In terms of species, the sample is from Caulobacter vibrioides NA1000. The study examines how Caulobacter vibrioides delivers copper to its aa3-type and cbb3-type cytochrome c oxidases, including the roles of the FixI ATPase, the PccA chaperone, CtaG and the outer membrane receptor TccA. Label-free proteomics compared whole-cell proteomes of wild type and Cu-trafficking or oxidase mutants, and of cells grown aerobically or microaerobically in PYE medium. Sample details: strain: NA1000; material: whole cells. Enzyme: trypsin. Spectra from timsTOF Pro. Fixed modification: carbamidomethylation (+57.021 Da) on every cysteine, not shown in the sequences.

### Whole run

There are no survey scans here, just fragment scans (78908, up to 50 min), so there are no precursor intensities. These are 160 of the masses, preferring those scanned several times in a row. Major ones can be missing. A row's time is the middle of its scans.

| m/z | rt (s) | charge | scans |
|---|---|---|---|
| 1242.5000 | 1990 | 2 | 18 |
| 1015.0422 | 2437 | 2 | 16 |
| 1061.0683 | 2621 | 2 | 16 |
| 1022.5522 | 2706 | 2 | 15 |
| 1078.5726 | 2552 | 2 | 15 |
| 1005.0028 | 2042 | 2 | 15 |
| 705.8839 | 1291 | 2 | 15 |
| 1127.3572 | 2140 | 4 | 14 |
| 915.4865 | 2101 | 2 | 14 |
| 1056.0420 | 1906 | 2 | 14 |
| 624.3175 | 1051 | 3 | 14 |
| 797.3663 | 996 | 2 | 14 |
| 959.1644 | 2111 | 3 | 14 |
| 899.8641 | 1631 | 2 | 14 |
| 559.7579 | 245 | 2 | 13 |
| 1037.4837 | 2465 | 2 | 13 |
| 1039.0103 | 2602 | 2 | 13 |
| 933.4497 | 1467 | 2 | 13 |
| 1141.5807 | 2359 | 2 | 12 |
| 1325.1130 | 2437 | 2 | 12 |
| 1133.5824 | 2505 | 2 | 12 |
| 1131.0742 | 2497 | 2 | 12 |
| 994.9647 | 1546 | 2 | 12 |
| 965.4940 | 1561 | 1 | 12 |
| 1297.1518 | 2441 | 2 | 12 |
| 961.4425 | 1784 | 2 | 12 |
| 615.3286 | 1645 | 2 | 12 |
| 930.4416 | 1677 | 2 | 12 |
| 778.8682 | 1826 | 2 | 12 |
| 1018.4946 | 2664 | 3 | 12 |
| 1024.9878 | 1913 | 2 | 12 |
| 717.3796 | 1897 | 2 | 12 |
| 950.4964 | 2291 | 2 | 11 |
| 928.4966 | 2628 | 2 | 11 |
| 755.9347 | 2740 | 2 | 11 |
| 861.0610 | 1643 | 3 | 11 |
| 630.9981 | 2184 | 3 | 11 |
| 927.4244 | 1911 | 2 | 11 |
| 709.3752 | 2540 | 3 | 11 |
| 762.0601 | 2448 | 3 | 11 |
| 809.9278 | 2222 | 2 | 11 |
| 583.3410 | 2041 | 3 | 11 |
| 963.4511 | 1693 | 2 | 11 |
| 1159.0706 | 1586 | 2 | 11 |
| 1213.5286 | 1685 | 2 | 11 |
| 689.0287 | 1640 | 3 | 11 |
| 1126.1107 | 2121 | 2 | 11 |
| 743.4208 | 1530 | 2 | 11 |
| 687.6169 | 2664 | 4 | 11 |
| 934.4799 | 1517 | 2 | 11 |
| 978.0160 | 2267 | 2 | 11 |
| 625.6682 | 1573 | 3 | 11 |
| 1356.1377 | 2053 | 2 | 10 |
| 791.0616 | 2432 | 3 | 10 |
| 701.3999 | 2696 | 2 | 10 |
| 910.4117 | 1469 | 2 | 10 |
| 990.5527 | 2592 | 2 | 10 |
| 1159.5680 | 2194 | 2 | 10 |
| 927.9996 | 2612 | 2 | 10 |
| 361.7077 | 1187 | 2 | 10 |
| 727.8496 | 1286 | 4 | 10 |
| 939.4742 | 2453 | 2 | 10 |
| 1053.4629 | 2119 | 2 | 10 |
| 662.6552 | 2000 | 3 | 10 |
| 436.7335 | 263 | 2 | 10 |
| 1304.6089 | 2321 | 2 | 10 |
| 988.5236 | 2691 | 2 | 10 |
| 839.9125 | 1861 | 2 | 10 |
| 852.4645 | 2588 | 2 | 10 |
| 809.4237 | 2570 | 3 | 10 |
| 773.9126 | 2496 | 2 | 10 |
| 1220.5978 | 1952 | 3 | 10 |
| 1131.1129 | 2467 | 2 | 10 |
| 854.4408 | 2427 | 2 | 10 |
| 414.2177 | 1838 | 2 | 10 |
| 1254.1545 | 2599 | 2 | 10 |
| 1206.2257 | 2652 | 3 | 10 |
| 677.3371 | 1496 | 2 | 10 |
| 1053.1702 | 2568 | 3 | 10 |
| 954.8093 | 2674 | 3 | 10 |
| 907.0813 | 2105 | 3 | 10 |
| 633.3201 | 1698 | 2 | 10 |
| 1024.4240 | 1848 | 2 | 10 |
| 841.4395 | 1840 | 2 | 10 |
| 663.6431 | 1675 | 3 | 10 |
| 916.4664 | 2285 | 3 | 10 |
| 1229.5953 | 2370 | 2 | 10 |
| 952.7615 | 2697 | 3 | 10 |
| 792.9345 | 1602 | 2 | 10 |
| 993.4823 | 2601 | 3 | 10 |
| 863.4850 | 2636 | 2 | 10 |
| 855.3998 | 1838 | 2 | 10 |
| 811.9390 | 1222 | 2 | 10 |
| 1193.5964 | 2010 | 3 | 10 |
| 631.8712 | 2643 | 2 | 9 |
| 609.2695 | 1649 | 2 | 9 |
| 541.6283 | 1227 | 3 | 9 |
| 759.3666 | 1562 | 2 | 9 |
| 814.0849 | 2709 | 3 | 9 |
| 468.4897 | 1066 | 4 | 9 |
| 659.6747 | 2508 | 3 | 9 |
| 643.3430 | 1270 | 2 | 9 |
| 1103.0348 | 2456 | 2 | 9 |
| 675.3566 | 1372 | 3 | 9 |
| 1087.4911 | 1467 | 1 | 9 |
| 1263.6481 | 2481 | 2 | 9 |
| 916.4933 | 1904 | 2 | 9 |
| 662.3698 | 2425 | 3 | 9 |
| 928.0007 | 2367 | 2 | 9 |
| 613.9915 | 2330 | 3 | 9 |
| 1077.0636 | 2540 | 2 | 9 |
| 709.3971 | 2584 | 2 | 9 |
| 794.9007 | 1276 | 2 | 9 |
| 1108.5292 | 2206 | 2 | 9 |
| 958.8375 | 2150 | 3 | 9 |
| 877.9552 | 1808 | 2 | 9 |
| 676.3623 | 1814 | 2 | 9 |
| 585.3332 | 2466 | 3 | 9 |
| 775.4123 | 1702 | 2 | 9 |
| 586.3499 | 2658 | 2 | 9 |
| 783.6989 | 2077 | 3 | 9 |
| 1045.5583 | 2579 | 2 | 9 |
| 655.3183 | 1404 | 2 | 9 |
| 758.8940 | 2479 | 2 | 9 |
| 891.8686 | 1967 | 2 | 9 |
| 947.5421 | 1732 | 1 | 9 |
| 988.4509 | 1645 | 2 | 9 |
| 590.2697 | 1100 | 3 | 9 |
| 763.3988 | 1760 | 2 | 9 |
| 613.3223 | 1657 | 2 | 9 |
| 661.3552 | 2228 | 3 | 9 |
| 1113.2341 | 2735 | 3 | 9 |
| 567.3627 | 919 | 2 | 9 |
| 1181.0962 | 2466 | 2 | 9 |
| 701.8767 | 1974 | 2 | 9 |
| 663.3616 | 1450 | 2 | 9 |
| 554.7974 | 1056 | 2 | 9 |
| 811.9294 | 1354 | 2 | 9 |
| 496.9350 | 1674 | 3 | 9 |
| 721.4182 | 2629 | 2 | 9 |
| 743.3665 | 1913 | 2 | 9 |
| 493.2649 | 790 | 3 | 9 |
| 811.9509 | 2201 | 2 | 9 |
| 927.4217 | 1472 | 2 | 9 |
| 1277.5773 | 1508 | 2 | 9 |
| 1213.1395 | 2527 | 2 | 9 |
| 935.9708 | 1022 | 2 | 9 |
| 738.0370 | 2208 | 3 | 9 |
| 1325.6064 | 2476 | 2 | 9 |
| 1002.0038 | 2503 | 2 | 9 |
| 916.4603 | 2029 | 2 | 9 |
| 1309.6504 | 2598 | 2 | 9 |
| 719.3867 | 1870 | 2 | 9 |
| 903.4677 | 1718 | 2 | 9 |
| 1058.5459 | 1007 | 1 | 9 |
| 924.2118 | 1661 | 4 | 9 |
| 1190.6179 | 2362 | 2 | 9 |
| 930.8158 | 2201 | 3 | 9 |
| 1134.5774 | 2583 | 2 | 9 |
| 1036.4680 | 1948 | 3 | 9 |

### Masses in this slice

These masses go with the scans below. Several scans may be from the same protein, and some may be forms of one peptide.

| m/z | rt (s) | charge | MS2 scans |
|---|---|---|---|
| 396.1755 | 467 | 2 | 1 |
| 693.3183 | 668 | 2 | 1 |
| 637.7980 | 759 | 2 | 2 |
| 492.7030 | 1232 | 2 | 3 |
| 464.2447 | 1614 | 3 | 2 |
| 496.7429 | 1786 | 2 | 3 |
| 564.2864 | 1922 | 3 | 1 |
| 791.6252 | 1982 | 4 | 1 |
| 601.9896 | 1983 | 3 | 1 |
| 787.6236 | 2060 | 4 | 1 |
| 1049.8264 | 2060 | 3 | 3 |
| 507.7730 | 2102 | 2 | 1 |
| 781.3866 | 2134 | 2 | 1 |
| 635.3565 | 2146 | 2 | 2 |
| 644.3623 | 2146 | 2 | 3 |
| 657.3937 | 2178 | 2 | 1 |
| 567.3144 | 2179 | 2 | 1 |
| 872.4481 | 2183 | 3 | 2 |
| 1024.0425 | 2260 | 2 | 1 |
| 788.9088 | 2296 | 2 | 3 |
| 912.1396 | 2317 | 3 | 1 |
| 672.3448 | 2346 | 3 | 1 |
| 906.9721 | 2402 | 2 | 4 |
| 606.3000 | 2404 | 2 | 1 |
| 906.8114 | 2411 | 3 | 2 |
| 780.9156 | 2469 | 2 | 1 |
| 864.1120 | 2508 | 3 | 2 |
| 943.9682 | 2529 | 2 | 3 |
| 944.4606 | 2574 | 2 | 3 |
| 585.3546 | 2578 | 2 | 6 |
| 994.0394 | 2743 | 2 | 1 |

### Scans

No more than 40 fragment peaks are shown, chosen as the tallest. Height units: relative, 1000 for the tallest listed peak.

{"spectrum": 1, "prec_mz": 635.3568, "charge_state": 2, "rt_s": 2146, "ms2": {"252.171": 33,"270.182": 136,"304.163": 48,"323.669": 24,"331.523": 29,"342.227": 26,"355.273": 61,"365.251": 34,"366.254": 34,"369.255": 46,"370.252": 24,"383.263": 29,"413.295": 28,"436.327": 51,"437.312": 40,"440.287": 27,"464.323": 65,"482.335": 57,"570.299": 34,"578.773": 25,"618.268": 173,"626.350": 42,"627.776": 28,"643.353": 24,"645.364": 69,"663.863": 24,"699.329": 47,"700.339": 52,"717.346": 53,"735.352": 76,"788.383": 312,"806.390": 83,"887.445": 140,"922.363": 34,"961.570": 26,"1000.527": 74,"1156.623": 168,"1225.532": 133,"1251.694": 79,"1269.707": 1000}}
Suggested sequence: IGVLVAVEST[-18.0106]GDK - 0.30; else IGVLVAVES[-18.0106]TGDK - 0.25; else IGVLVAVESTGD[-18.0106]K - 0.15; else IGVLVAVE[-18.0106]STGDK - 0.15
The fragments leave the site open.
From: Elongation factor Ts (tsf, B8GWS2)
Assignments for the first candidate: b3-H2O (252.171); b3 (270.182); a4 (355.273); b4-H2O (365.251); b4 (383.263); b5-H2O (464.323); b5 (482.335); y12-NH3^2 (570.299); y6 (618.268); parent-H2O^2 (626.350); y7-H2O (699.329); y7 (717.346); y8 (788.383); y9 (887.445); y10 (1000.527); y12 (1156.623); parent (1269.707)

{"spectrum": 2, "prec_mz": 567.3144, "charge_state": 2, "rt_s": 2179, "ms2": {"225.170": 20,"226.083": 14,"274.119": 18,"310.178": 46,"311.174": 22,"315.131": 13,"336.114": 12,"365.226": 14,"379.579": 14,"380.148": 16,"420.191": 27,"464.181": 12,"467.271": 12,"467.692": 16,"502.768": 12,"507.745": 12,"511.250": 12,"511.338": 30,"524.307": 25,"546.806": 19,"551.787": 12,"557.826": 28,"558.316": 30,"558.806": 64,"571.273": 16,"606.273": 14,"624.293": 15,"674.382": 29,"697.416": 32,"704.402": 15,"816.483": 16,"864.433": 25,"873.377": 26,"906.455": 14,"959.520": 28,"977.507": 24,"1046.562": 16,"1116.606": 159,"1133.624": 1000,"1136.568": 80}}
Suggested sequence: RLLQWFDR - 0.90
From: FtsZ-localized protein A (fzlA, A0A0H3CDY2)
Assignments: y3-NH3 (420.191); b4 (511.338); parent-H2O^2 (558.316); parent-NH3^2 (558.806); y4-NH3 (606.273); b5 (697.416); y6 (864.433); b7 (959.520); y7 (977.507); parent (1133.624)

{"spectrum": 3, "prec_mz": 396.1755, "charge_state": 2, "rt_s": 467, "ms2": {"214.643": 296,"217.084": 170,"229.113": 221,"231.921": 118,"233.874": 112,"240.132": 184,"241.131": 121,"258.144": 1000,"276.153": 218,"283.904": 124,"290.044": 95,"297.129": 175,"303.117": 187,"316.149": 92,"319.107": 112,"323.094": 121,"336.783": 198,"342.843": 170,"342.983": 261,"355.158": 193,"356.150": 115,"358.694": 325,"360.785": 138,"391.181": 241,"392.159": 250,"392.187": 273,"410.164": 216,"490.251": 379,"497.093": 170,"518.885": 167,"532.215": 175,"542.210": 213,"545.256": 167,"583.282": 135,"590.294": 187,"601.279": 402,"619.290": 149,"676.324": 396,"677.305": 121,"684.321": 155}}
Suggested sequence: DGEVDEK - 0.99
From: 4-hydroxy-tetrahydrodipicolinate synthase (dapA, Q9A900)
Assignments: y2-H2O (258.144); y2 (276.153); y3 (391.181); y4 (490.251); y5-H2O (601.279); y5 (619.290); y6 (676.324)

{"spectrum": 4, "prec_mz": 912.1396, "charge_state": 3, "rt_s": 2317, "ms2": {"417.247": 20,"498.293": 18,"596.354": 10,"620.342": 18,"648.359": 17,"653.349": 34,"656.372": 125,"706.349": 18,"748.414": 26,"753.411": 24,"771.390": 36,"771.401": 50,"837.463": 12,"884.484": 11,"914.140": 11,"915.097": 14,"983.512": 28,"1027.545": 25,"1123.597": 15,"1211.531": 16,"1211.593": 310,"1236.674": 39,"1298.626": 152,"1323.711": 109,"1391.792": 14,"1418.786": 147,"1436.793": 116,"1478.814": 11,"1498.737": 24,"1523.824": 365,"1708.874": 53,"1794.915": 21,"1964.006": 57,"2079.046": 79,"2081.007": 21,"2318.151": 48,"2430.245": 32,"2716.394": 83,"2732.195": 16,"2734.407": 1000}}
Suggested sequence: KIAM[+15.9949]HVAATSPLSLSPDDLDPAAIER - 0.90
From: Elongation factor Ts (tsf, B8GWS2)
Assignments: y3 (417.247); int PLSLS (498.293); b13-H2O^2 (653.349); y6 (656.372); y13^2 (706.349); b15-H2O^2 (753.411); y7 (771.401); y8 (884.484); b11 (1123.597); y11 (1211.593); b12 (1236.674); y12 (1298.626); b13 (1323.711); b14-H2O (1418.786); b14 (1436.793); y14 (1498.737); b15 (1523.824); y16 (1708.874); b19 (1964.006); b20 (2079.046); b23 (2318.151); parent (2734.407)

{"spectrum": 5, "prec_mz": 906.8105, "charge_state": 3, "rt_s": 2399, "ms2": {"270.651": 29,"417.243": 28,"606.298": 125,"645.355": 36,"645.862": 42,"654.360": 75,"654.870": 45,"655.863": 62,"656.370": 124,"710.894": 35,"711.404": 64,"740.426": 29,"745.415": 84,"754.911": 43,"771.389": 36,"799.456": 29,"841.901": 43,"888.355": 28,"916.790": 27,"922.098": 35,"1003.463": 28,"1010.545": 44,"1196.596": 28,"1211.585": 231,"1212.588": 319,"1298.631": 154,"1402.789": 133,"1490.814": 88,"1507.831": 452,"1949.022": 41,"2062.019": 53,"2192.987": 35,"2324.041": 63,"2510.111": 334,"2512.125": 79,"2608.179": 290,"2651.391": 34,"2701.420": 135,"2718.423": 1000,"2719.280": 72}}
Against scan 4, this peptide measures about 15.99 Da lighter. The peaks in common include that scan's y3, y6, y7, y11 and y12. Moved by the same mass: that scan's b15 to 1507.831.
Suggested sequence: KIAMHVAATSPLSLSPDDLDPAAIER - 0.90
From: Elongation factor Ts (tsf, B8GWS2)
Assignments: y3 (417.243); y11^2 (606.298); b13-H2O^2 (645.355); b13-H2O^2 iso1 (645.862); b13^2 (654.360); y6 (656.370); b14^2 (710.894); b15-H2O^2 (745.415); y7 (771.389); b10 (1010.545); y11 (1211.585); y11 iso1 (1212.588); y12 (1298.631); b14-H2O (1402.789); b15-NH3 (1490.814); b15 (1507.831); parent (2718.423)

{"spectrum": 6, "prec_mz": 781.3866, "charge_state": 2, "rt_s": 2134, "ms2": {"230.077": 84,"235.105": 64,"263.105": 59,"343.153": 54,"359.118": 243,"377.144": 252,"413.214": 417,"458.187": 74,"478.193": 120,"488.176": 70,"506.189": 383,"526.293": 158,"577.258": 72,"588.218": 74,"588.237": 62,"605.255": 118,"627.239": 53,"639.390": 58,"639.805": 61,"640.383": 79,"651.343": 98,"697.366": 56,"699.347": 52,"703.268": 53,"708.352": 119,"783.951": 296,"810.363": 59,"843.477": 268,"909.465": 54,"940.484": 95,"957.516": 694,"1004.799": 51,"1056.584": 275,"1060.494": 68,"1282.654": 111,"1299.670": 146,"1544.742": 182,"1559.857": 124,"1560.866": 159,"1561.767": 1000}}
Suggested sequence: FDNEVNGFLLHEK - 0.99
From: FtsZ-localized protein A (fzlA, A0A0H3CDY2)
Assignments: int DN (230.077); a2 (235.105); b2 (263.105); int DNE (359.118); b3 (377.144); y3 (413.214); int DNEV (458.187); a4 (478.193); b4-H2O (488.176); b4 (506.189); y4 (526.293); a5 (577.258); b5-NH3 (588.237); b5 (605.255); y5 (639.390); y12-NH3^2 (699.347); y7 (843.477); y8-NH3 (940.484); y8 (957.516); y9 (1056.584); y11-NH3 (1282.654); y11 (1299.670); parent (1561.767)

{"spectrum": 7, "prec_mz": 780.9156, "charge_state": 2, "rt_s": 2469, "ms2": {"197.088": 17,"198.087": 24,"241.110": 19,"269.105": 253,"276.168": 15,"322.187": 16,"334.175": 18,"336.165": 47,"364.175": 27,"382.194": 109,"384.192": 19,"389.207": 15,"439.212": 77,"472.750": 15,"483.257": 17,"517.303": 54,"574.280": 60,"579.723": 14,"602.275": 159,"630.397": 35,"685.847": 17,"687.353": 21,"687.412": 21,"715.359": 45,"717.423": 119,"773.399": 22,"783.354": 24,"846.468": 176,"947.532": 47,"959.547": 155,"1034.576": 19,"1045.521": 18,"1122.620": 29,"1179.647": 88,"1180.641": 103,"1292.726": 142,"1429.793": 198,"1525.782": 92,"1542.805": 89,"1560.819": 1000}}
Suggested sequence: MHLGYIESLLQTR - 0.99
From: FtsZ-localized protein A (fzlA, A0A0H3CDY2)
Assignments: a2 (241.110); b2 (269.105); y2 (276.168); int LGY (334.175); b3-H2O (364.175); b3 (382.194); b4 (439.212); y4 (517.303); a5 (574.280); b5 (602.275); y5 (630.397); b6 (715.359); y6 (717.423); y7 (846.468); y8 (959.547); y9 (1122.620); y10 (1179.647); y10 iso1 (1180.641); y11 (1292.726); y12 (1429.793); parent (1560.819)

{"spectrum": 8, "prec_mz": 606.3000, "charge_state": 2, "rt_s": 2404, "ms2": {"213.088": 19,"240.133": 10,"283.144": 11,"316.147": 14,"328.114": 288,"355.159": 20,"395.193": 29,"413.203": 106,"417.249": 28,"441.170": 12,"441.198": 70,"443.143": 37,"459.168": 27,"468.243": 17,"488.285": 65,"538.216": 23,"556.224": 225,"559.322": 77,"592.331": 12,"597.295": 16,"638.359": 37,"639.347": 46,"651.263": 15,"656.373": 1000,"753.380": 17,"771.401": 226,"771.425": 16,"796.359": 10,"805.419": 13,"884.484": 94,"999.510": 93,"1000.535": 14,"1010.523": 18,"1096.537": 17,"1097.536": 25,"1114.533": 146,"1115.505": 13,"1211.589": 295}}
Relative to scan 5, this peptide measures about 1506.82 Da lighter. The peaks in common include that scan's y3, y6 and y7.
Suggested sequence: PDDLDPAAIER - 0.99
From: Elongation factor Ts (tsf, B8GWS2)
Assignments: b2 (213.088); int PAA (240.133); b3 (328.114); int DPAA (355.159); a4 (413.203); y3 (417.249); b4 (441.198); y4 (488.285); b5-H2O (538.216); b5 (556.224); y5 (559.322); parent-H2O^2 (597.295); y6-H2O (638.359); y6-NH3 (639.347); y6 (656.373); y7-H2O (753.380); y7 (771.401); y8 (884.484); y9 (999.510); y10-H2O (1096.537); y10 (1114.533); parent (1211.589)

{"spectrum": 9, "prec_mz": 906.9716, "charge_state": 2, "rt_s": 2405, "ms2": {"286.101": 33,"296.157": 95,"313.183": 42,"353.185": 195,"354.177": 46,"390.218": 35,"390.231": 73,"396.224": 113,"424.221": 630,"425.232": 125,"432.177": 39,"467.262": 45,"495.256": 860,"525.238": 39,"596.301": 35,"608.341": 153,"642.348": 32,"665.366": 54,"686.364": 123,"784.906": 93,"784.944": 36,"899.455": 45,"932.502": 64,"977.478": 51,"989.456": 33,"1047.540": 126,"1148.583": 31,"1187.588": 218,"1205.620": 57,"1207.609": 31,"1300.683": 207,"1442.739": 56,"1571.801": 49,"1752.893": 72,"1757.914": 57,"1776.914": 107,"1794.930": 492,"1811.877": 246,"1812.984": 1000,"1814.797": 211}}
Suggested sequence: [-17.0265]-QIAGAALGTDGSVDAITAAK - 0.90
From: Elongation factor Ts (tsf, B8GWS2)
Assignments: b3 (296.157); b4 (353.185); y4 (390.231); a5 (396.224); b5 (424.221); a6 (467.262); b6 (495.256); b7 (608.341); b8 (665.366); y15-H2O^2 (686.364); y10 (932.502); y11 (1047.540); y12 (1148.583); y13-H2O (1187.588); y13 (1205.620); y14-H2O (1300.683); y16-H2O (1442.739); y18-NH3 (1571.801)

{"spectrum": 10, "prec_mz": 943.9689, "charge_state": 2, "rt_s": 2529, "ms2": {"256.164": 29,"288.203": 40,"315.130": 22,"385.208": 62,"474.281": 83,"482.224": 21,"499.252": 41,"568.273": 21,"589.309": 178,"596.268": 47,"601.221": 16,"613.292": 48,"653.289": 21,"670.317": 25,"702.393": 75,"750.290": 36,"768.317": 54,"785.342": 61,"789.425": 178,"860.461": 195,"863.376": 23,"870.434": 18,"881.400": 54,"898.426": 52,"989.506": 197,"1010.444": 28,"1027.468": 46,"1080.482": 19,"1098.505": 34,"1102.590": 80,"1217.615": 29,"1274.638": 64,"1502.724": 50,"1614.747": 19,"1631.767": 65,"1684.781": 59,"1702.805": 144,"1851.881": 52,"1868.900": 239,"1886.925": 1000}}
Suggested sequence: ALAENNGDIEASIDWLR - 0.99
From: Elongation factor Ts (tsf, B8GWS2)
Assignments: b3 (256.164); y2 (288.203); int AEN (315.130); b4 (385.208); y3 (474.281); b5-NH3 (482.224); b5 (499.252); y4 (589.309); b6-NH3 (596.268); b6 (613.292); b7-NH3 (653.289); b7 (670.317); y5 (702.393); b8-NH3 (768.317); b8 (785.342); y6 (789.425); y7 (860.461); a9 (870.434); b9-NH3 (881.400); b9 (898.426); y8 (989.506); b10-NH3 (1010.444); b10 (1027.468); b11 (1098.505); y9 (1102.590); y10 (1217.615); y11 (1274.638); y13 (1502.724); y14-NH3 (1614.747); y14 (1631.767); y15-H2O (1684.781); y15 (1702.805); parent (1886.925)

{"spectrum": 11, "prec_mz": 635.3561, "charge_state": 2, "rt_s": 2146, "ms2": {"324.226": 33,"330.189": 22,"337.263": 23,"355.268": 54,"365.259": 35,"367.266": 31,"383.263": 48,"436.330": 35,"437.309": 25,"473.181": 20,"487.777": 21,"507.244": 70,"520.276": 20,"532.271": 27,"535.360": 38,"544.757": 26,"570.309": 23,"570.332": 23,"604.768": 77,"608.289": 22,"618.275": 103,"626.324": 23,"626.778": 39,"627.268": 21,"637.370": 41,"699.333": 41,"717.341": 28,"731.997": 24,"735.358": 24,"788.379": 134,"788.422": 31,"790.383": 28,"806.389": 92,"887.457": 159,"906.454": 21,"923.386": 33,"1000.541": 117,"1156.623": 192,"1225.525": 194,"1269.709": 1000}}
Suggested sequence: unknown

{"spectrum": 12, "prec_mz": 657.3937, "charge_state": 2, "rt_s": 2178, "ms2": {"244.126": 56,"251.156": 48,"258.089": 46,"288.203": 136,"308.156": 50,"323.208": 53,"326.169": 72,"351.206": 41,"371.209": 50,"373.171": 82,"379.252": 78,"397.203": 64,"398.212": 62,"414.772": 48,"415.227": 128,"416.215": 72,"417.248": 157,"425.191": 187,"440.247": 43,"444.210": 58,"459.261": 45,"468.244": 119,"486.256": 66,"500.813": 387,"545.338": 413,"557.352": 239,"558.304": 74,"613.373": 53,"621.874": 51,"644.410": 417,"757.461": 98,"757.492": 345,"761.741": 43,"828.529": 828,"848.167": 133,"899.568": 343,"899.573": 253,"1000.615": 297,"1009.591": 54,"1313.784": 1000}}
Suggested sequence: AEITAALVKELR - 0.99
From: Elongation factor Ts (tsf, B8GWS2)
Assignments: y2 (288.203); y6^2 (379.252); b4-H2O (397.203); y7^2 (414.772); y3 (417.248); b5-H2O (468.244); b5 (486.256); y9^2 (500.813); y4 (545.338); y10^2 (557.352); y11^2 (621.874); y5 (644.410); y6 (757.492); y7 (828.529); y8 (899.568); y9 (1000.615); parent (1313.784)

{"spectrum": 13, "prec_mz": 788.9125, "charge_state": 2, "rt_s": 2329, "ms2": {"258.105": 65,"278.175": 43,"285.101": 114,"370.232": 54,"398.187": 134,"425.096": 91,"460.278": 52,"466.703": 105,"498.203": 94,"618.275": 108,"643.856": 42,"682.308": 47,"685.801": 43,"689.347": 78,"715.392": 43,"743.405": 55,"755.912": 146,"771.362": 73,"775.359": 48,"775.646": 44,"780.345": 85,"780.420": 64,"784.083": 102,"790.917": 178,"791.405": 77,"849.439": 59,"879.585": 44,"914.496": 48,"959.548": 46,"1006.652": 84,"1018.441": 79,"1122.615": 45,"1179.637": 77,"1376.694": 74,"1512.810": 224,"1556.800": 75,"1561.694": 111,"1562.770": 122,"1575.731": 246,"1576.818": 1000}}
Relative to scan 7, this peptide measures about 15.99 Da heavier. Shared peaks include scan 7's y8, y9 and y10. Moved by the same mass: that scan's b2 to 285.101, b3 to 398.187, b5 to 618.275.
Suggested sequence: M[+15.9949]HLGYIESLLQTR - 0.90
From: FtsZ-localized protein A (fzlA, A0A0H3CDY2)
Assignments: b2 (285.101); b3 (398.187); b5 (618.275); y12^2 (715.392); y8 (959.548); y9 (1122.615); y10 (1179.637); parent (1576.818)

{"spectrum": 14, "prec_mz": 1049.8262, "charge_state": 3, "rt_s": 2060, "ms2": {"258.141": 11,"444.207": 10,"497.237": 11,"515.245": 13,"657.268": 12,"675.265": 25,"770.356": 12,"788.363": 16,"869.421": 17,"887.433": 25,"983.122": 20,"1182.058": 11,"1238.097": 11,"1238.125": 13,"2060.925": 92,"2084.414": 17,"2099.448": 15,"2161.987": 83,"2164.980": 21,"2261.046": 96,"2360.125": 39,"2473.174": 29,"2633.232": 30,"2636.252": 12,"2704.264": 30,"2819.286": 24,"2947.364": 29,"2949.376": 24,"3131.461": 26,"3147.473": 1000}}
Suggested sequence: TVGADACLVVTPYYNRPSQEGMYQHYK - 0.90
From: 4-hydroxy-tetrahydrodipicolinate synthase (dapA, Q9A900)
Assignments: b3 (258.141); b5 (444.207); b6-H2O (497.237); b6 (515.245); b7-H2O (657.268); b7 (675.265); b8-H2O (770.356); b8 (788.363); b9-H2O (869.421); b9 (887.433); y25^3 (983.122); y16 (2060.925); y17 (2161.987); y18 (2261.046); y19 (2360.125); y20 (2473.174); y21 (2633.232); y22 (2704.264); y23 (2819.286); y25 (2947.364); parent (3147.473)

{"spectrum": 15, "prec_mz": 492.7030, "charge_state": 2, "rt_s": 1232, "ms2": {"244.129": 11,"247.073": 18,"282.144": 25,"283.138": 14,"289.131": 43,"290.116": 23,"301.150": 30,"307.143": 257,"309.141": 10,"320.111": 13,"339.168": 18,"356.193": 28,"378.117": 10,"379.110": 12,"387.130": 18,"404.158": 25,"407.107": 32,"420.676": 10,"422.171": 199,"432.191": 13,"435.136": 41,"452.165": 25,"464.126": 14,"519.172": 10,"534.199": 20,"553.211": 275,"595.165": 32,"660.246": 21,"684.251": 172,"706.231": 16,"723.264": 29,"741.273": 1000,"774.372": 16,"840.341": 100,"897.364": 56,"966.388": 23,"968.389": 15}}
Suggested sequence: SGVGMMDCK - 0.99
From: Elongation factor Ts (tsf, B8GWS2)
Assignments: b3 (244.129); int MD (247.073); b4-H2O (283.138); y2-H2O (289.131); y2-NH3 (290.116); b4 (301.150); y2 (307.143); int GMM (320.111); int MMD (378.117); y3-H2O (404.158); int MDC (407.107); y7^2 (420.676); y3 (422.171); b5 (432.191); int GMMD (435.136); y4 (553.211); b7-H2O (660.246); y5 (684.251); y6-H2O (723.264); y6 (741.273); y7 (840.341); y8 (897.364)

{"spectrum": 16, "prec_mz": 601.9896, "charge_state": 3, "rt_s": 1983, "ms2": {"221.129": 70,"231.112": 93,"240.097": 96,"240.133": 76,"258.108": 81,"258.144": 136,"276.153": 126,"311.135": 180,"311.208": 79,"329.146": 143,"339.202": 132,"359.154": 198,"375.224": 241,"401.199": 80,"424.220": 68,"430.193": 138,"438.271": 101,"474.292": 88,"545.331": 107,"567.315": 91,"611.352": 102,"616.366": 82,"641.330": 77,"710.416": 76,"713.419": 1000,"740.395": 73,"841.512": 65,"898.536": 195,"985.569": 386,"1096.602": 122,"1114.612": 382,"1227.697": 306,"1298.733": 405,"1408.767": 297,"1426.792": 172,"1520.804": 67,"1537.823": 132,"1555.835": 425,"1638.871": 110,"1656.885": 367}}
Suggested sequence: FTEQALESGKPAAVVEK - 0.99
From: Elongation factor Ts (tsf, B8GWS2)
Assignments: a2 (221.129); b2-H2O (231.112); int EQ-H2O (240.097); int PAA (240.133); int EQ (258.108); y2-H2O (258.144); y2 (276.153); int EQA-H2O (311.135); int EQA (329.146); int PAAV (339.202); int TEQ (359.154); y3 (375.224); int TEQA (430.193); int PAAVV (438.271); y4 (474.292); y5 (545.331); int PAAVVE (567.315); y6 (616.366); y7 (713.419); y8 (841.512); y9 (898.536); y10 (985.569); y11-H2O (1096.602); y11 (1114.612); y12 (1227.697); y13 (1298.733); y14 (1426.792); y15-H2O (1537.823); y15 (1555.835); y16-H2O (1638.871); y16 (1656.885)

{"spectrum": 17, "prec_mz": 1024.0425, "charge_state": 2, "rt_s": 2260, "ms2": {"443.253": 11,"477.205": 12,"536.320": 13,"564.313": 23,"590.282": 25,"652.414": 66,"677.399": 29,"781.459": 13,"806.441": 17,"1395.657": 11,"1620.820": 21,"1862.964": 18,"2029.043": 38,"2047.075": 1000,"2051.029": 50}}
Suggested sequence: AILEHIEETETEPPLLGR - 0.90
From: FtsZ-localized protein A (fzlA, A0A0H3CDY2)
Assignments: a5 (536.320); b5 (564.313); y6 (652.414); b6 (677.399); y7 (781.459); b7 (806.441); b12 (1395.657); y14 (1620.820); y16 (1862.964); parent (2047.075)

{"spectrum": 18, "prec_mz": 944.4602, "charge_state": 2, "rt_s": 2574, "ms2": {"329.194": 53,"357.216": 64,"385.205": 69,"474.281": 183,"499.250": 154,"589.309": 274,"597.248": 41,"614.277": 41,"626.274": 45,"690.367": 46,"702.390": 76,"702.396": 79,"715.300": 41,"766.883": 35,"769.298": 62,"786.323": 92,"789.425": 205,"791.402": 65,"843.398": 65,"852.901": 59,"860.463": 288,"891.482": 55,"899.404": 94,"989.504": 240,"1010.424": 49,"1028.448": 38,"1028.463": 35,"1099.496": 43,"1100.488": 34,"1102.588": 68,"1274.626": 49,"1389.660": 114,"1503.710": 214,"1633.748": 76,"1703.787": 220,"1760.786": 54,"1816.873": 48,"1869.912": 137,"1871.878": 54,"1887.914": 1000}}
Compared with scan 10, the neutral mass is about 0.98 Da heavier. Recurring here: scan 10's y3, y4, y5, y6, y7, y8, y9 and y11. Moved by the same mass: that scan's b6 to 614.277, b8 to 786.323, b9 to 899.404, b10 to 1028.448, b11 to 1099.496.
Suggested sequence: ALAENN[+0.9840]GDIEASIDWLR - 0.99
From: Elongation factor Ts (tsf, B8GWS2)
Assignments: a4 (357.216); b4 (385.205); y3 (474.281); b5 (499.250); y4 (589.309); b6-NH3 (597.248); b6 (614.277); y5 (702.396); b8-NH3 (769.298); b8 (786.323); y6 (789.425); y15-H2O^2 (843.398); y7 (860.463); b9 (899.404); y8 (989.504); b10 (1028.448); b11 (1099.496); y9 (1102.588); y11 (1274.626); y12 (1389.660); y13 (1503.710); y15 (1703.787); y16 (1816.873); parent (1887.914)

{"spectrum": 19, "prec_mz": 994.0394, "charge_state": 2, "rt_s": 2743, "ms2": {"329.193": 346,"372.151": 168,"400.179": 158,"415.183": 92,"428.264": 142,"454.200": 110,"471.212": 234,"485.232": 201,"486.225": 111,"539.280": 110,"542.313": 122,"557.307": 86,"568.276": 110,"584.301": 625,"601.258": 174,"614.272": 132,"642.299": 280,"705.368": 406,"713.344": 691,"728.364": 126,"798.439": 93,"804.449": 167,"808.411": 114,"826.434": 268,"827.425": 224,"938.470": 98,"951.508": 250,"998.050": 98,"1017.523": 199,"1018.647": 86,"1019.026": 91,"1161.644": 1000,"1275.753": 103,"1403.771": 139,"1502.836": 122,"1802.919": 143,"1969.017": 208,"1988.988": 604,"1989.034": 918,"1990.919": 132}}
Suggested sequence: AINDAVELPIFVYNVPGR - 0.99
From: 4-hydroxy-tetrahydrodipicolinate synthase (dapA, Q9A900)
Assignments: y3 (329.193); int DAVE (415.183); y4 (428.264); b5 (485.232); y5 (542.313); b6 (584.301); y6 (705.368); b7 (713.344); a8 (798.439); y7 (804.449); b8-H2O (808.411); b8 (826.434); y8 (951.508); y10 (1161.644); y12 (1403.771); y13 (1502.836); y16 (1802.919)

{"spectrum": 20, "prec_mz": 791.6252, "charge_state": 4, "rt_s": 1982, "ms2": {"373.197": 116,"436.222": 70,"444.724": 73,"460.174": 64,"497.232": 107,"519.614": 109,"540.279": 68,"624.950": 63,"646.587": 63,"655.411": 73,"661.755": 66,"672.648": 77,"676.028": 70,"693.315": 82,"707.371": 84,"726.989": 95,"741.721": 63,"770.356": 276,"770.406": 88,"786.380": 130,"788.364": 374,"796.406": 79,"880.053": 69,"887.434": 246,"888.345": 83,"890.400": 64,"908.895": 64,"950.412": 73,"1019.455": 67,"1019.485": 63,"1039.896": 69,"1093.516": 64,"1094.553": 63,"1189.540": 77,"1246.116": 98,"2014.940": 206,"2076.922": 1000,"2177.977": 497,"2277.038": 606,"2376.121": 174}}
Relative to scan 14, the neutral mass is about 16.01 Da heavier. The peaks in common include scan 14's b8 and b9. Shifted by that mass: scan 14's y16 to 2076.922, y17 to 2177.977, y18 to 2277.038, y19 to 2376.121.
Suggested sequence: TVGADACLVVTPYYNRPSQEGM[+15.9949]YQHYK - 0.60; else anything else - 0.40
From: 4-hydroxy-tetrahydrodipicolinate synthase (dapA, Q9A900), if the peptide is right
Assignments: b6-H2O (497.232); y12^2 (770.356); b8 (788.364); b9 (887.434); y14^2 (908.895); y16 (2076.922); y17 (2177.977); y18 (2277.038); y19 (2376.121)

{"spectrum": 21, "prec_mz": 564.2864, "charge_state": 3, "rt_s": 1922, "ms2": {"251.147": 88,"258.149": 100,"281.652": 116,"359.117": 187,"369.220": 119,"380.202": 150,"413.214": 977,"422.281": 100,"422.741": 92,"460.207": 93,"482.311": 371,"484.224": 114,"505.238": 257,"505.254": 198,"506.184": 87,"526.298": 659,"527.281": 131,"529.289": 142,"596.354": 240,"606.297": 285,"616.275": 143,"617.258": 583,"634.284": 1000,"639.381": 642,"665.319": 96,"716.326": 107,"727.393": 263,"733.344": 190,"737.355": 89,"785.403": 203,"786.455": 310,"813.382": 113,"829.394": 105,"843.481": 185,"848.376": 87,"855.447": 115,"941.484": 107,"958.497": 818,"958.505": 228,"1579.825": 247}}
Compared with scan 6, this peptide measures about 129.08 Da heavier. Shared peaks include that scan's y3, y4, y5 and y7.
Suggested sequence: KFDNEVN[+0.9840]GFLLHEK - 0.99
From: FtsZ-localized protein A (fzlA, A0A0H3CDY2)
Assignments: y2-H2O (258.149); int DNE (359.117); y3 (413.214); b4 (505.238); y4 (526.298); y9^2 (529.289); b5-H2O (616.275); b5-NH3 (617.258); b5 (634.284); y5 (639.381); b6-NH3 (716.326); b6 (733.344); y6 (786.455); y7 (843.481); b7 (848.376); y8-NH3 (941.484); y8 (958.497)

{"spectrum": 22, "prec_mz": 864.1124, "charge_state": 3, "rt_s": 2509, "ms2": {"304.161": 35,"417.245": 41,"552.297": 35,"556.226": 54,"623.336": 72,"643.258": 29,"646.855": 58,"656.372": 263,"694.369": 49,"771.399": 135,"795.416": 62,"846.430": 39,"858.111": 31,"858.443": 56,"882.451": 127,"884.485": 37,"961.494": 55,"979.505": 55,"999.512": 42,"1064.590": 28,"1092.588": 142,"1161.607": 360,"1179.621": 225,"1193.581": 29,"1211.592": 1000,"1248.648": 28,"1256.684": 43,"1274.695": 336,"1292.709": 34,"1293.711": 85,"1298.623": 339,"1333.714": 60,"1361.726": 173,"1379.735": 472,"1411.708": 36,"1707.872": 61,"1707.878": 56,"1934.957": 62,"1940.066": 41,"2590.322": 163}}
Relative to scan 5, the neutral mass is about 128.09 Da lighter. Shared peaks include scan 5's y3, y6, y7, y11 and y12. Moved by the same mass, divided by the ion's charge: scan 5's b10 to 882.451 (b9 here), b14^2 to 646.855 (b13^2 here), b15 to 1379.735 (b14 here).
Suggested sequence: IAMHVAATSPLSLSPDDLDPAAIER - 0.99
From: Elongation factor Ts (tsf, B8GWS2)
Assignments: y2 (304.161); y3 (417.245); b5 (552.297); int PDDLD (556.226); b6 (623.336); b13^2 (646.855); y6 (656.372); b7 (694.369); y7 (771.399); b8 (795.416); y16-NH3^2 (846.430); parent-H2O^3 (858.111); parent-NH3^3 (858.443); b9 (882.451); y8 (884.485); b10-H2O (961.494); b10 (979.505); y9 (999.512); a11 (1064.590); b11 (1092.588); b12-H2O (1161.607); b12 (1179.621); y11-H2O (1193.581); y11 (1211.592); b13-H2O (1274.695); b13 (1292.709); y12 (1298.623); b14-H2O (1361.726); b14 (1379.735); y13 (1411.708); b19 (1934.957); parent (2590.322)

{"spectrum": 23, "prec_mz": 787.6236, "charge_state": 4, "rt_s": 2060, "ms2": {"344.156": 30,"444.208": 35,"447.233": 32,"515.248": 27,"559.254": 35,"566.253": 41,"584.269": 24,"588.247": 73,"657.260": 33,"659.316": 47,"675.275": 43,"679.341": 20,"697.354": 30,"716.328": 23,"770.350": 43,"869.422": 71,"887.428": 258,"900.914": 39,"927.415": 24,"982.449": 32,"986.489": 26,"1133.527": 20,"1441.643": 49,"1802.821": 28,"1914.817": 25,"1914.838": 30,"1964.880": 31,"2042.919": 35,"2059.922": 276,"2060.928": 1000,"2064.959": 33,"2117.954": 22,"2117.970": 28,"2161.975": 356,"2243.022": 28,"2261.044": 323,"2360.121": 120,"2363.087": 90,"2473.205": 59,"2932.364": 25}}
Same neutral mass as scan 14, at another charge and at about the same time. Shared peaks include scan 14's b6, b7, b9, y16, y17, y18, y19 and y20.
Suggested sequence: TVGADACLVVTPYYNRPSQEGMYQHYK - 0.90
From: 4-hydroxy-tetrahydrodipicolinate synthase (dapA, Q9A900)
Assignments: b5 (444.208); y3 (447.233); b6 (515.248); b7-H2O (657.260); b7 (675.275); b8-H2O (770.350); b9-H2O (869.422); b9 (887.428); y14^2 (900.914); y15^2 (982.449); b10 (986.489); y16-H2O (2042.919); y16 (2060.928); y17 (2161.975); y18-H2O (2243.022); y18 (2261.044); y19 (2360.121); y20 (2473.205)

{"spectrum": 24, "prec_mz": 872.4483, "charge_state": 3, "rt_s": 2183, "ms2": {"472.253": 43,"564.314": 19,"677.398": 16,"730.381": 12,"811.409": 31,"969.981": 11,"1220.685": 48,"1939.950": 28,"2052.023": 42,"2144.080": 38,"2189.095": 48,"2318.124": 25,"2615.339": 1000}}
Against scan 17, this peptide measures about 568.25 Da heavier. Shared peaks include scan 17's b5 and b6. Moved by the same mass: that scan's y6 to 1220.685 (y11 here), y14 to 2189.095 (y19 here).
Suggested sequence: AILEHIEETETEPPLLGRDPAER - 0.90
From: FtsZ-localized protein A (fzlA, A0A0H3CDY2)
Assignments: y4 (472.253); b5 (564.314); b6 (677.398); y17^2 (969.981); y11 (1220.685); y18 (2052.023); b19 (2144.080); y19 (2189.095); y20 (2318.124); parent (2615.339)

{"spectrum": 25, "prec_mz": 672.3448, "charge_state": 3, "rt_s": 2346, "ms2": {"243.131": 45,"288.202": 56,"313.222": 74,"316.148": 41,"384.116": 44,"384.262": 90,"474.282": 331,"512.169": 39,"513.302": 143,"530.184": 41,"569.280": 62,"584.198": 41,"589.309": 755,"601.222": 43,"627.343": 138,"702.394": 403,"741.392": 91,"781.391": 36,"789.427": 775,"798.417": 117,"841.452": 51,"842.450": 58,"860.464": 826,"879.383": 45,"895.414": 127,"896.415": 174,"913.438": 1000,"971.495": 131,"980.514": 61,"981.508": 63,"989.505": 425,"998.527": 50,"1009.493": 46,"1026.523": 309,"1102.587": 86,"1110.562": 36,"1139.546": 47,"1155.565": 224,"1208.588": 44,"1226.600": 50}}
Against scan 10, this peptide measures about 128.09 Da heavier. Recurring here: that scan's y2, y3, y4, y5, y6, y7, y8 and y9. Shifted by that mass: scan 10's b3 to 384.262 (b4 here), b4 to 513.302 (b5 here), b5 to 627.343 (b6 here), b6 to 741.392 (b7 here), b7 to 798.417 (b8 here).
Suggested sequence: KALAENNGDIEASIDWLR - 0.99
From: Elongation factor Ts (tsf, B8GWS2)
Assignments: y2 (288.202); b3 (313.222); int SID (316.148); b4 (384.262); y3 (474.282); b5 (513.302); b11-H2O^2 (569.280); y4 (589.309); b6 (627.343); y5 (702.394); b7 (741.392); b8-NH3 (781.391); y6 (789.427); b8 (798.417); y7-H2O (842.450); y7 (860.464); b9-NH3 (896.415); b9 (913.438); y8-H2O (971.495); y8 (989.505); a10 (998.527); b10-NH3 (1009.493); b10 (1026.523); y9 (1102.587); b11 (1155.565); b12-H2O (1208.588); b12 (1226.600)

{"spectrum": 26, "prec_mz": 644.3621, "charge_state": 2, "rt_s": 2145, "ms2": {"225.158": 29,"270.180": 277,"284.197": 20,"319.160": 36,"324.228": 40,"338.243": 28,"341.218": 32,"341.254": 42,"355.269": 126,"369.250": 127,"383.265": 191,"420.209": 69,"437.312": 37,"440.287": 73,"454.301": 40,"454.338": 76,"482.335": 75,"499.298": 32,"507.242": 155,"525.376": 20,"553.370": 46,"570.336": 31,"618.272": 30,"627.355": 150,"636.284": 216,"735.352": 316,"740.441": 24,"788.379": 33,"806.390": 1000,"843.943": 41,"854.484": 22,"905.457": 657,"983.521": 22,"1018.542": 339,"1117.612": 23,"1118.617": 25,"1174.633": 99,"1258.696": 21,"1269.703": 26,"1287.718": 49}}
Suggested sequence: IGVLVAVESTGDK - 0.99
From: Elongation factor Ts (tsf, B8GWS2)
Assignments: b3 (270.180); int LVA (284.197); y3 (319.160); a4 (355.269); int GVLV (369.250); b4 (383.265); y4 (420.209); a5 (454.338); b5 (482.335); y5 (507.242); a6 (525.376); b6 (553.370); y6-H2O (618.272); y6 (636.284); y7 (735.352); y8-H2O (788.379); y8 (806.390); y9 (905.457); y10 (1018.542); y11 (1117.612); y11 iso1 (1118.617); y12 (1174.633); parent (1287.718)

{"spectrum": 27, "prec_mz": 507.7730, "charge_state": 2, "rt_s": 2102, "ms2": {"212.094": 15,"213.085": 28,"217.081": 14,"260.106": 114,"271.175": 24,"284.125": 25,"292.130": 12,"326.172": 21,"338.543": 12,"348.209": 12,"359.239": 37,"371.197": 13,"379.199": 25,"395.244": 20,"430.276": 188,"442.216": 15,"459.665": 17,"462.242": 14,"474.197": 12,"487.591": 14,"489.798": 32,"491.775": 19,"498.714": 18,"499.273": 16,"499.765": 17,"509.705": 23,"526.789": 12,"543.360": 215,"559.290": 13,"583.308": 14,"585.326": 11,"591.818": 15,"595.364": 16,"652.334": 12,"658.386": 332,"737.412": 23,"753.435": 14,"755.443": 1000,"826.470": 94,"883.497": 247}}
Suggested sequence: MGAPDLAALR - 0.99
From: FtsZ-localized protein A (fzlA, A0A0H3CDY2)
Assignments: int PD (213.085); b3 (260.106); y2-NH3 (271.175); int APD (284.125); int PDL (326.172); y3 (359.239); y4 (430.276); y5 (543.360); y6 (658.386); y7 (755.443); y8 (826.470); y9 (883.497)

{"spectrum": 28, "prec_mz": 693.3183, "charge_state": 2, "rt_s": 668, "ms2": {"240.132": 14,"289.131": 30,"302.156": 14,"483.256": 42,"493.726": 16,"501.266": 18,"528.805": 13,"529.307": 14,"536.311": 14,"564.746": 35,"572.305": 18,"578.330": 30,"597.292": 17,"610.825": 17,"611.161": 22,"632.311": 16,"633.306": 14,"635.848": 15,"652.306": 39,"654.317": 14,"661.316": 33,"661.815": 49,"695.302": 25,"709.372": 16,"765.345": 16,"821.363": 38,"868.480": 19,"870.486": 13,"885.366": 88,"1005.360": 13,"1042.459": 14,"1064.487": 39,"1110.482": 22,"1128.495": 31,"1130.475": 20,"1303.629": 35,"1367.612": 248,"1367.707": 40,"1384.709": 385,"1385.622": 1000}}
Suggested sequence: EKSGVGMM[+15.9949]DCKK - 0.35; else EKSGVGM[+15.9949]MDCKK - 0.25; else anything else - 0.40
The fragments leave the site open.
From: Elongation factor Ts (tsf, B8GWS2), if the peptide is right
Assignments for the first candidate: b2-H2O (240.132); b5-H2O (483.256); b5 (501.266); y10^2 (564.746); y5-CH4SO (633.306); parent-CH4SO^2 (661.316); parent-CH4SO^2 iso1 (661.815); y7-CH4SO (821.363); y7 (885.366); y10-CH4SO (1064.487); y10-H2O (1110.482); y10 (1128.495); parent (1385.622)

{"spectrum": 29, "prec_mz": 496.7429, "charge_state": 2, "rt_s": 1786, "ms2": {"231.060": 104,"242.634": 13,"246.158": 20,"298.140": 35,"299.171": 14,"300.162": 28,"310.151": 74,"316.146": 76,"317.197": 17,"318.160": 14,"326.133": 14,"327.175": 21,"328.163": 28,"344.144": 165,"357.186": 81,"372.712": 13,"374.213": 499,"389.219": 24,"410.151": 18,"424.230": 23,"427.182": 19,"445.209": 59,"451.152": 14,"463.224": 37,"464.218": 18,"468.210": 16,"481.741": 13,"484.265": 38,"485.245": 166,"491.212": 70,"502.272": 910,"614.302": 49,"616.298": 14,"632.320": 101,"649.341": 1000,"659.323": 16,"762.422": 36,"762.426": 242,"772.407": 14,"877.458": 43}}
Suggested sequence: N[+0.9840]DLFQGAAR - 0.99
From: Elongation factor Ts (tsf, B8GWS2)
Assignments: b2 (231.060); y2 (246.158); y3-NH3 (300.162); a3 (316.146); y3 (317.197); b3-H2O (326.133); int QGAA (328.163); b3 (344.144); y4-NH3 (357.186); y4 (374.213); int LFQ (389.219); y5-NH3 (485.245); b4 (491.212); y5 (502.272); y6-NH3 (632.320); y6 (649.341); y7 (762.426); y8 (877.458)

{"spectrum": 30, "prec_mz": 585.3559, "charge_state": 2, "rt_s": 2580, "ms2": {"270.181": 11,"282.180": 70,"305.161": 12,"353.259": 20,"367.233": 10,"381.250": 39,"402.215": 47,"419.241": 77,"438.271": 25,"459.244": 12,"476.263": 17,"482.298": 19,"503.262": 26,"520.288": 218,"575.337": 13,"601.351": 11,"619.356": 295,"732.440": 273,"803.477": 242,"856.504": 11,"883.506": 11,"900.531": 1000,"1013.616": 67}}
Suggested sequence: GVIPALVTPFR - 0.99
From: 4-hydroxy-tetrahydrodipicolinate synthase (dapA, Q9A900)
Assignments: b3 (270.181); int IPA (282.180); y2-NH3 (305.161); b4 (367.233); int VIPA (381.250); y3-NH3 (402.215); y3 (419.241); b5 (438.271); int PALVT (482.298); y4-NH3 (503.262); y4 (520.288); y5-H2O (601.351); y5 (619.356); y6 (732.440); y7 (803.477); y8-NH3 (883.506); y8 (900.531); y9 (1013.616)

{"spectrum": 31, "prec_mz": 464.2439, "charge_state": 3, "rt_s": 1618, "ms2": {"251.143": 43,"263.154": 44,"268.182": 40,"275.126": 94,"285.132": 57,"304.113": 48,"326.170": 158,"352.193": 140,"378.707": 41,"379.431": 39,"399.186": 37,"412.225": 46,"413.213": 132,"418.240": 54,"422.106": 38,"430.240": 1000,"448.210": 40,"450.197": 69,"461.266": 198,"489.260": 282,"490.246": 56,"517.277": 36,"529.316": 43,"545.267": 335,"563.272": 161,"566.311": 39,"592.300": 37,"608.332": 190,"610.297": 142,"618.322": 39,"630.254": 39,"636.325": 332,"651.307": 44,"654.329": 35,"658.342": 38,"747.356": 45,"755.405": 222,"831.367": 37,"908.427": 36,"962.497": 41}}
Suggested sequence: TLHHFPLDPASR - 0.99
From: FtsZ-localized protein A (fzlA, A0A0H3CDY2)
Assignments: int HH (275.126); int HF (285.132); int PLD (326.170); b3 (352.193); y4-H2O (412.225); y4-NH3 (413.213); y4 (430.240); b4 (489.260); y5 (545.267); a5 (608.332); b5-H2O (618.322); b5 (636.325); y7 (755.405)

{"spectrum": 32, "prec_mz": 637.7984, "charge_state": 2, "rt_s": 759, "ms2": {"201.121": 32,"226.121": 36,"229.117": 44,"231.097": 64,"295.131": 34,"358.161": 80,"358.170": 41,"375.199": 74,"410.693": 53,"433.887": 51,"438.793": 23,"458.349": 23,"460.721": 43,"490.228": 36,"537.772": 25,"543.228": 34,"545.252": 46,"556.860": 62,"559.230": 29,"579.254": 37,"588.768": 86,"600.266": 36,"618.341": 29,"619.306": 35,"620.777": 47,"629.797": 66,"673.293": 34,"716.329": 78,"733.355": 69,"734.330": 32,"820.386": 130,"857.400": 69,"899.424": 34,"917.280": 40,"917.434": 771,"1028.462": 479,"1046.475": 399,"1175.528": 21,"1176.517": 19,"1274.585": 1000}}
Suggested sequence: VEEPSDKDEAR - 0.99
From: MarR family repressor protein (CCNA_03426, A0A0H3CD89)
Assignments: a2 (201.121); b2 (229.117); b3 (358.161); y3-NH3 (358.170); y3 (375.199); y7^2 (410.693); y4 (490.228); y10-H2O^2 (579.254); y6-NH3 (716.329); y6 (733.355); y7 (820.386); y8-H2O (899.424); y8 (917.434); y9-H2O (1028.462); y9 (1046.475); y10 (1175.528); parent (1274.585)

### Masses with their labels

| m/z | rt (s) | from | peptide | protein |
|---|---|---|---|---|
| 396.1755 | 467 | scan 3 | DGEVDEK | dapA |
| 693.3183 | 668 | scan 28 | EKSGVGMM[+15.9949]DCKK (only a guess) | tsf, if the peptide is right |
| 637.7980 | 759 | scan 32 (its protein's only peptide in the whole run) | VEEPSDKDEAR | MarR family repressor protein (A0A0H3CD89) (rests on one peptide) |
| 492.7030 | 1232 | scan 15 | SGVGMMDCK | tsf |
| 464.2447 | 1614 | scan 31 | TLHHFPLDPASR | fzlA |
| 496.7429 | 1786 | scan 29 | N[+0.9840]DLFQGAAR | tsf |
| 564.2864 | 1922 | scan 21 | KFDNEVN[+0.9840]GFLLHEK | fzlA |
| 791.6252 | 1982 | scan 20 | TVGADACLVVTPYYNRPSQEGM[+15.9949]YQHYK (uncertain) | dapA, if the peptide is right |
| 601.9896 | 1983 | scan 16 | FTEQALESGKPAAVVEK | tsf |
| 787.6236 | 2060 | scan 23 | TVGADACLVVTPYYNRPSQEGMYQHYK | dapA |
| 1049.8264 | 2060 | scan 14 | TVGADACLVVTPYYNRPSQEGMYQHYK | dapA |
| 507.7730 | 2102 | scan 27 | MGAPDLAALR | fzlA |
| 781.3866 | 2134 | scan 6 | FDNEVNGFLLHEK | fzlA |
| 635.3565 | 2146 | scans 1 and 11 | IGVLVAVEST[-18.0106]GDK (site uncertain) | tsf |
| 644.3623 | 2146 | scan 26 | IGVLVAVESTGDK | tsf |
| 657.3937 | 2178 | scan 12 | AEITAALVKELR | tsf |
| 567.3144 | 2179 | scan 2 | RLLQWFDR | fzlA |
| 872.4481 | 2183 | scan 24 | AILEHIEETETEPPLLGRDPAER | fzlA |
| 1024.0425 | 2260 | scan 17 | AILEHIEETETEPPLLGR | fzlA |
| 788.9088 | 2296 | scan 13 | M[+15.9949]HLGYIESLLQTR | fzlA |
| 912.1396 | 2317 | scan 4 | KIAM[+15.9949]HVAATSPLSLSPDDLDPAAIER | tsf |
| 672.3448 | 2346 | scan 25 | KALAENNGDIEASIDWLR | tsf |
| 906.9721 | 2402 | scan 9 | [-17.0265]-QIAGAALGTDGSVDAITAAK | tsf |
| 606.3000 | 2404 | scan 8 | PDDLDPAAIER | tsf |
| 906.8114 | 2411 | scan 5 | KIAMHVAATSPLSLSPDDLDPAAIER | tsf |
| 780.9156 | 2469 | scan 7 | MHLGYIESLLQTR | fzlA |
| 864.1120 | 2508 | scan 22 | IAMHVAATSPLSLSPDDLDPAAIER | tsf |
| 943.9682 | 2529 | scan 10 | ALAENNGDIEASIDWLR | tsf |
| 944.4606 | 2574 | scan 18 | ALAENN[+0.9840]GDIEASIDWLR | tsf |
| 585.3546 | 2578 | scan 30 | GVIPALVTPFR | dapA |
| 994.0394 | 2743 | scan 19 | AINDAVELPIFVYNVPGR | dapA |

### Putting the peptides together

- Scans 1, 4, 5, 8, 9, 10, 12, 15, 16, 18, 22, 25, 26 and 29: 11 peptides of Elongation factor Ts (tsf, B8GWS2). These scans cover residues 2-13, 16-42, 90-118, 170-182, 191-216 and 221-237 of its 312 residues. Scan 28 may belong here too.
- Scans 2, 6, 7, 13, 17, 21, 24, 27 and 31: 8 peptides of FtsZ-localized protein A (fzlA, A0A0H3CDY2). These scans cover residues 6-17, 72-94, 99-120, 128-137 and 145-157 of its 228 residues.
- Scans 3, 14, 19, 23 and 30: 4 peptides of 4-hydroxy-tetrahydrodipicolinate synthase (dapA, Q9A900). These scans cover residues 8-25 and 97-141 of its 294 residues. Scan 20 may belong here too.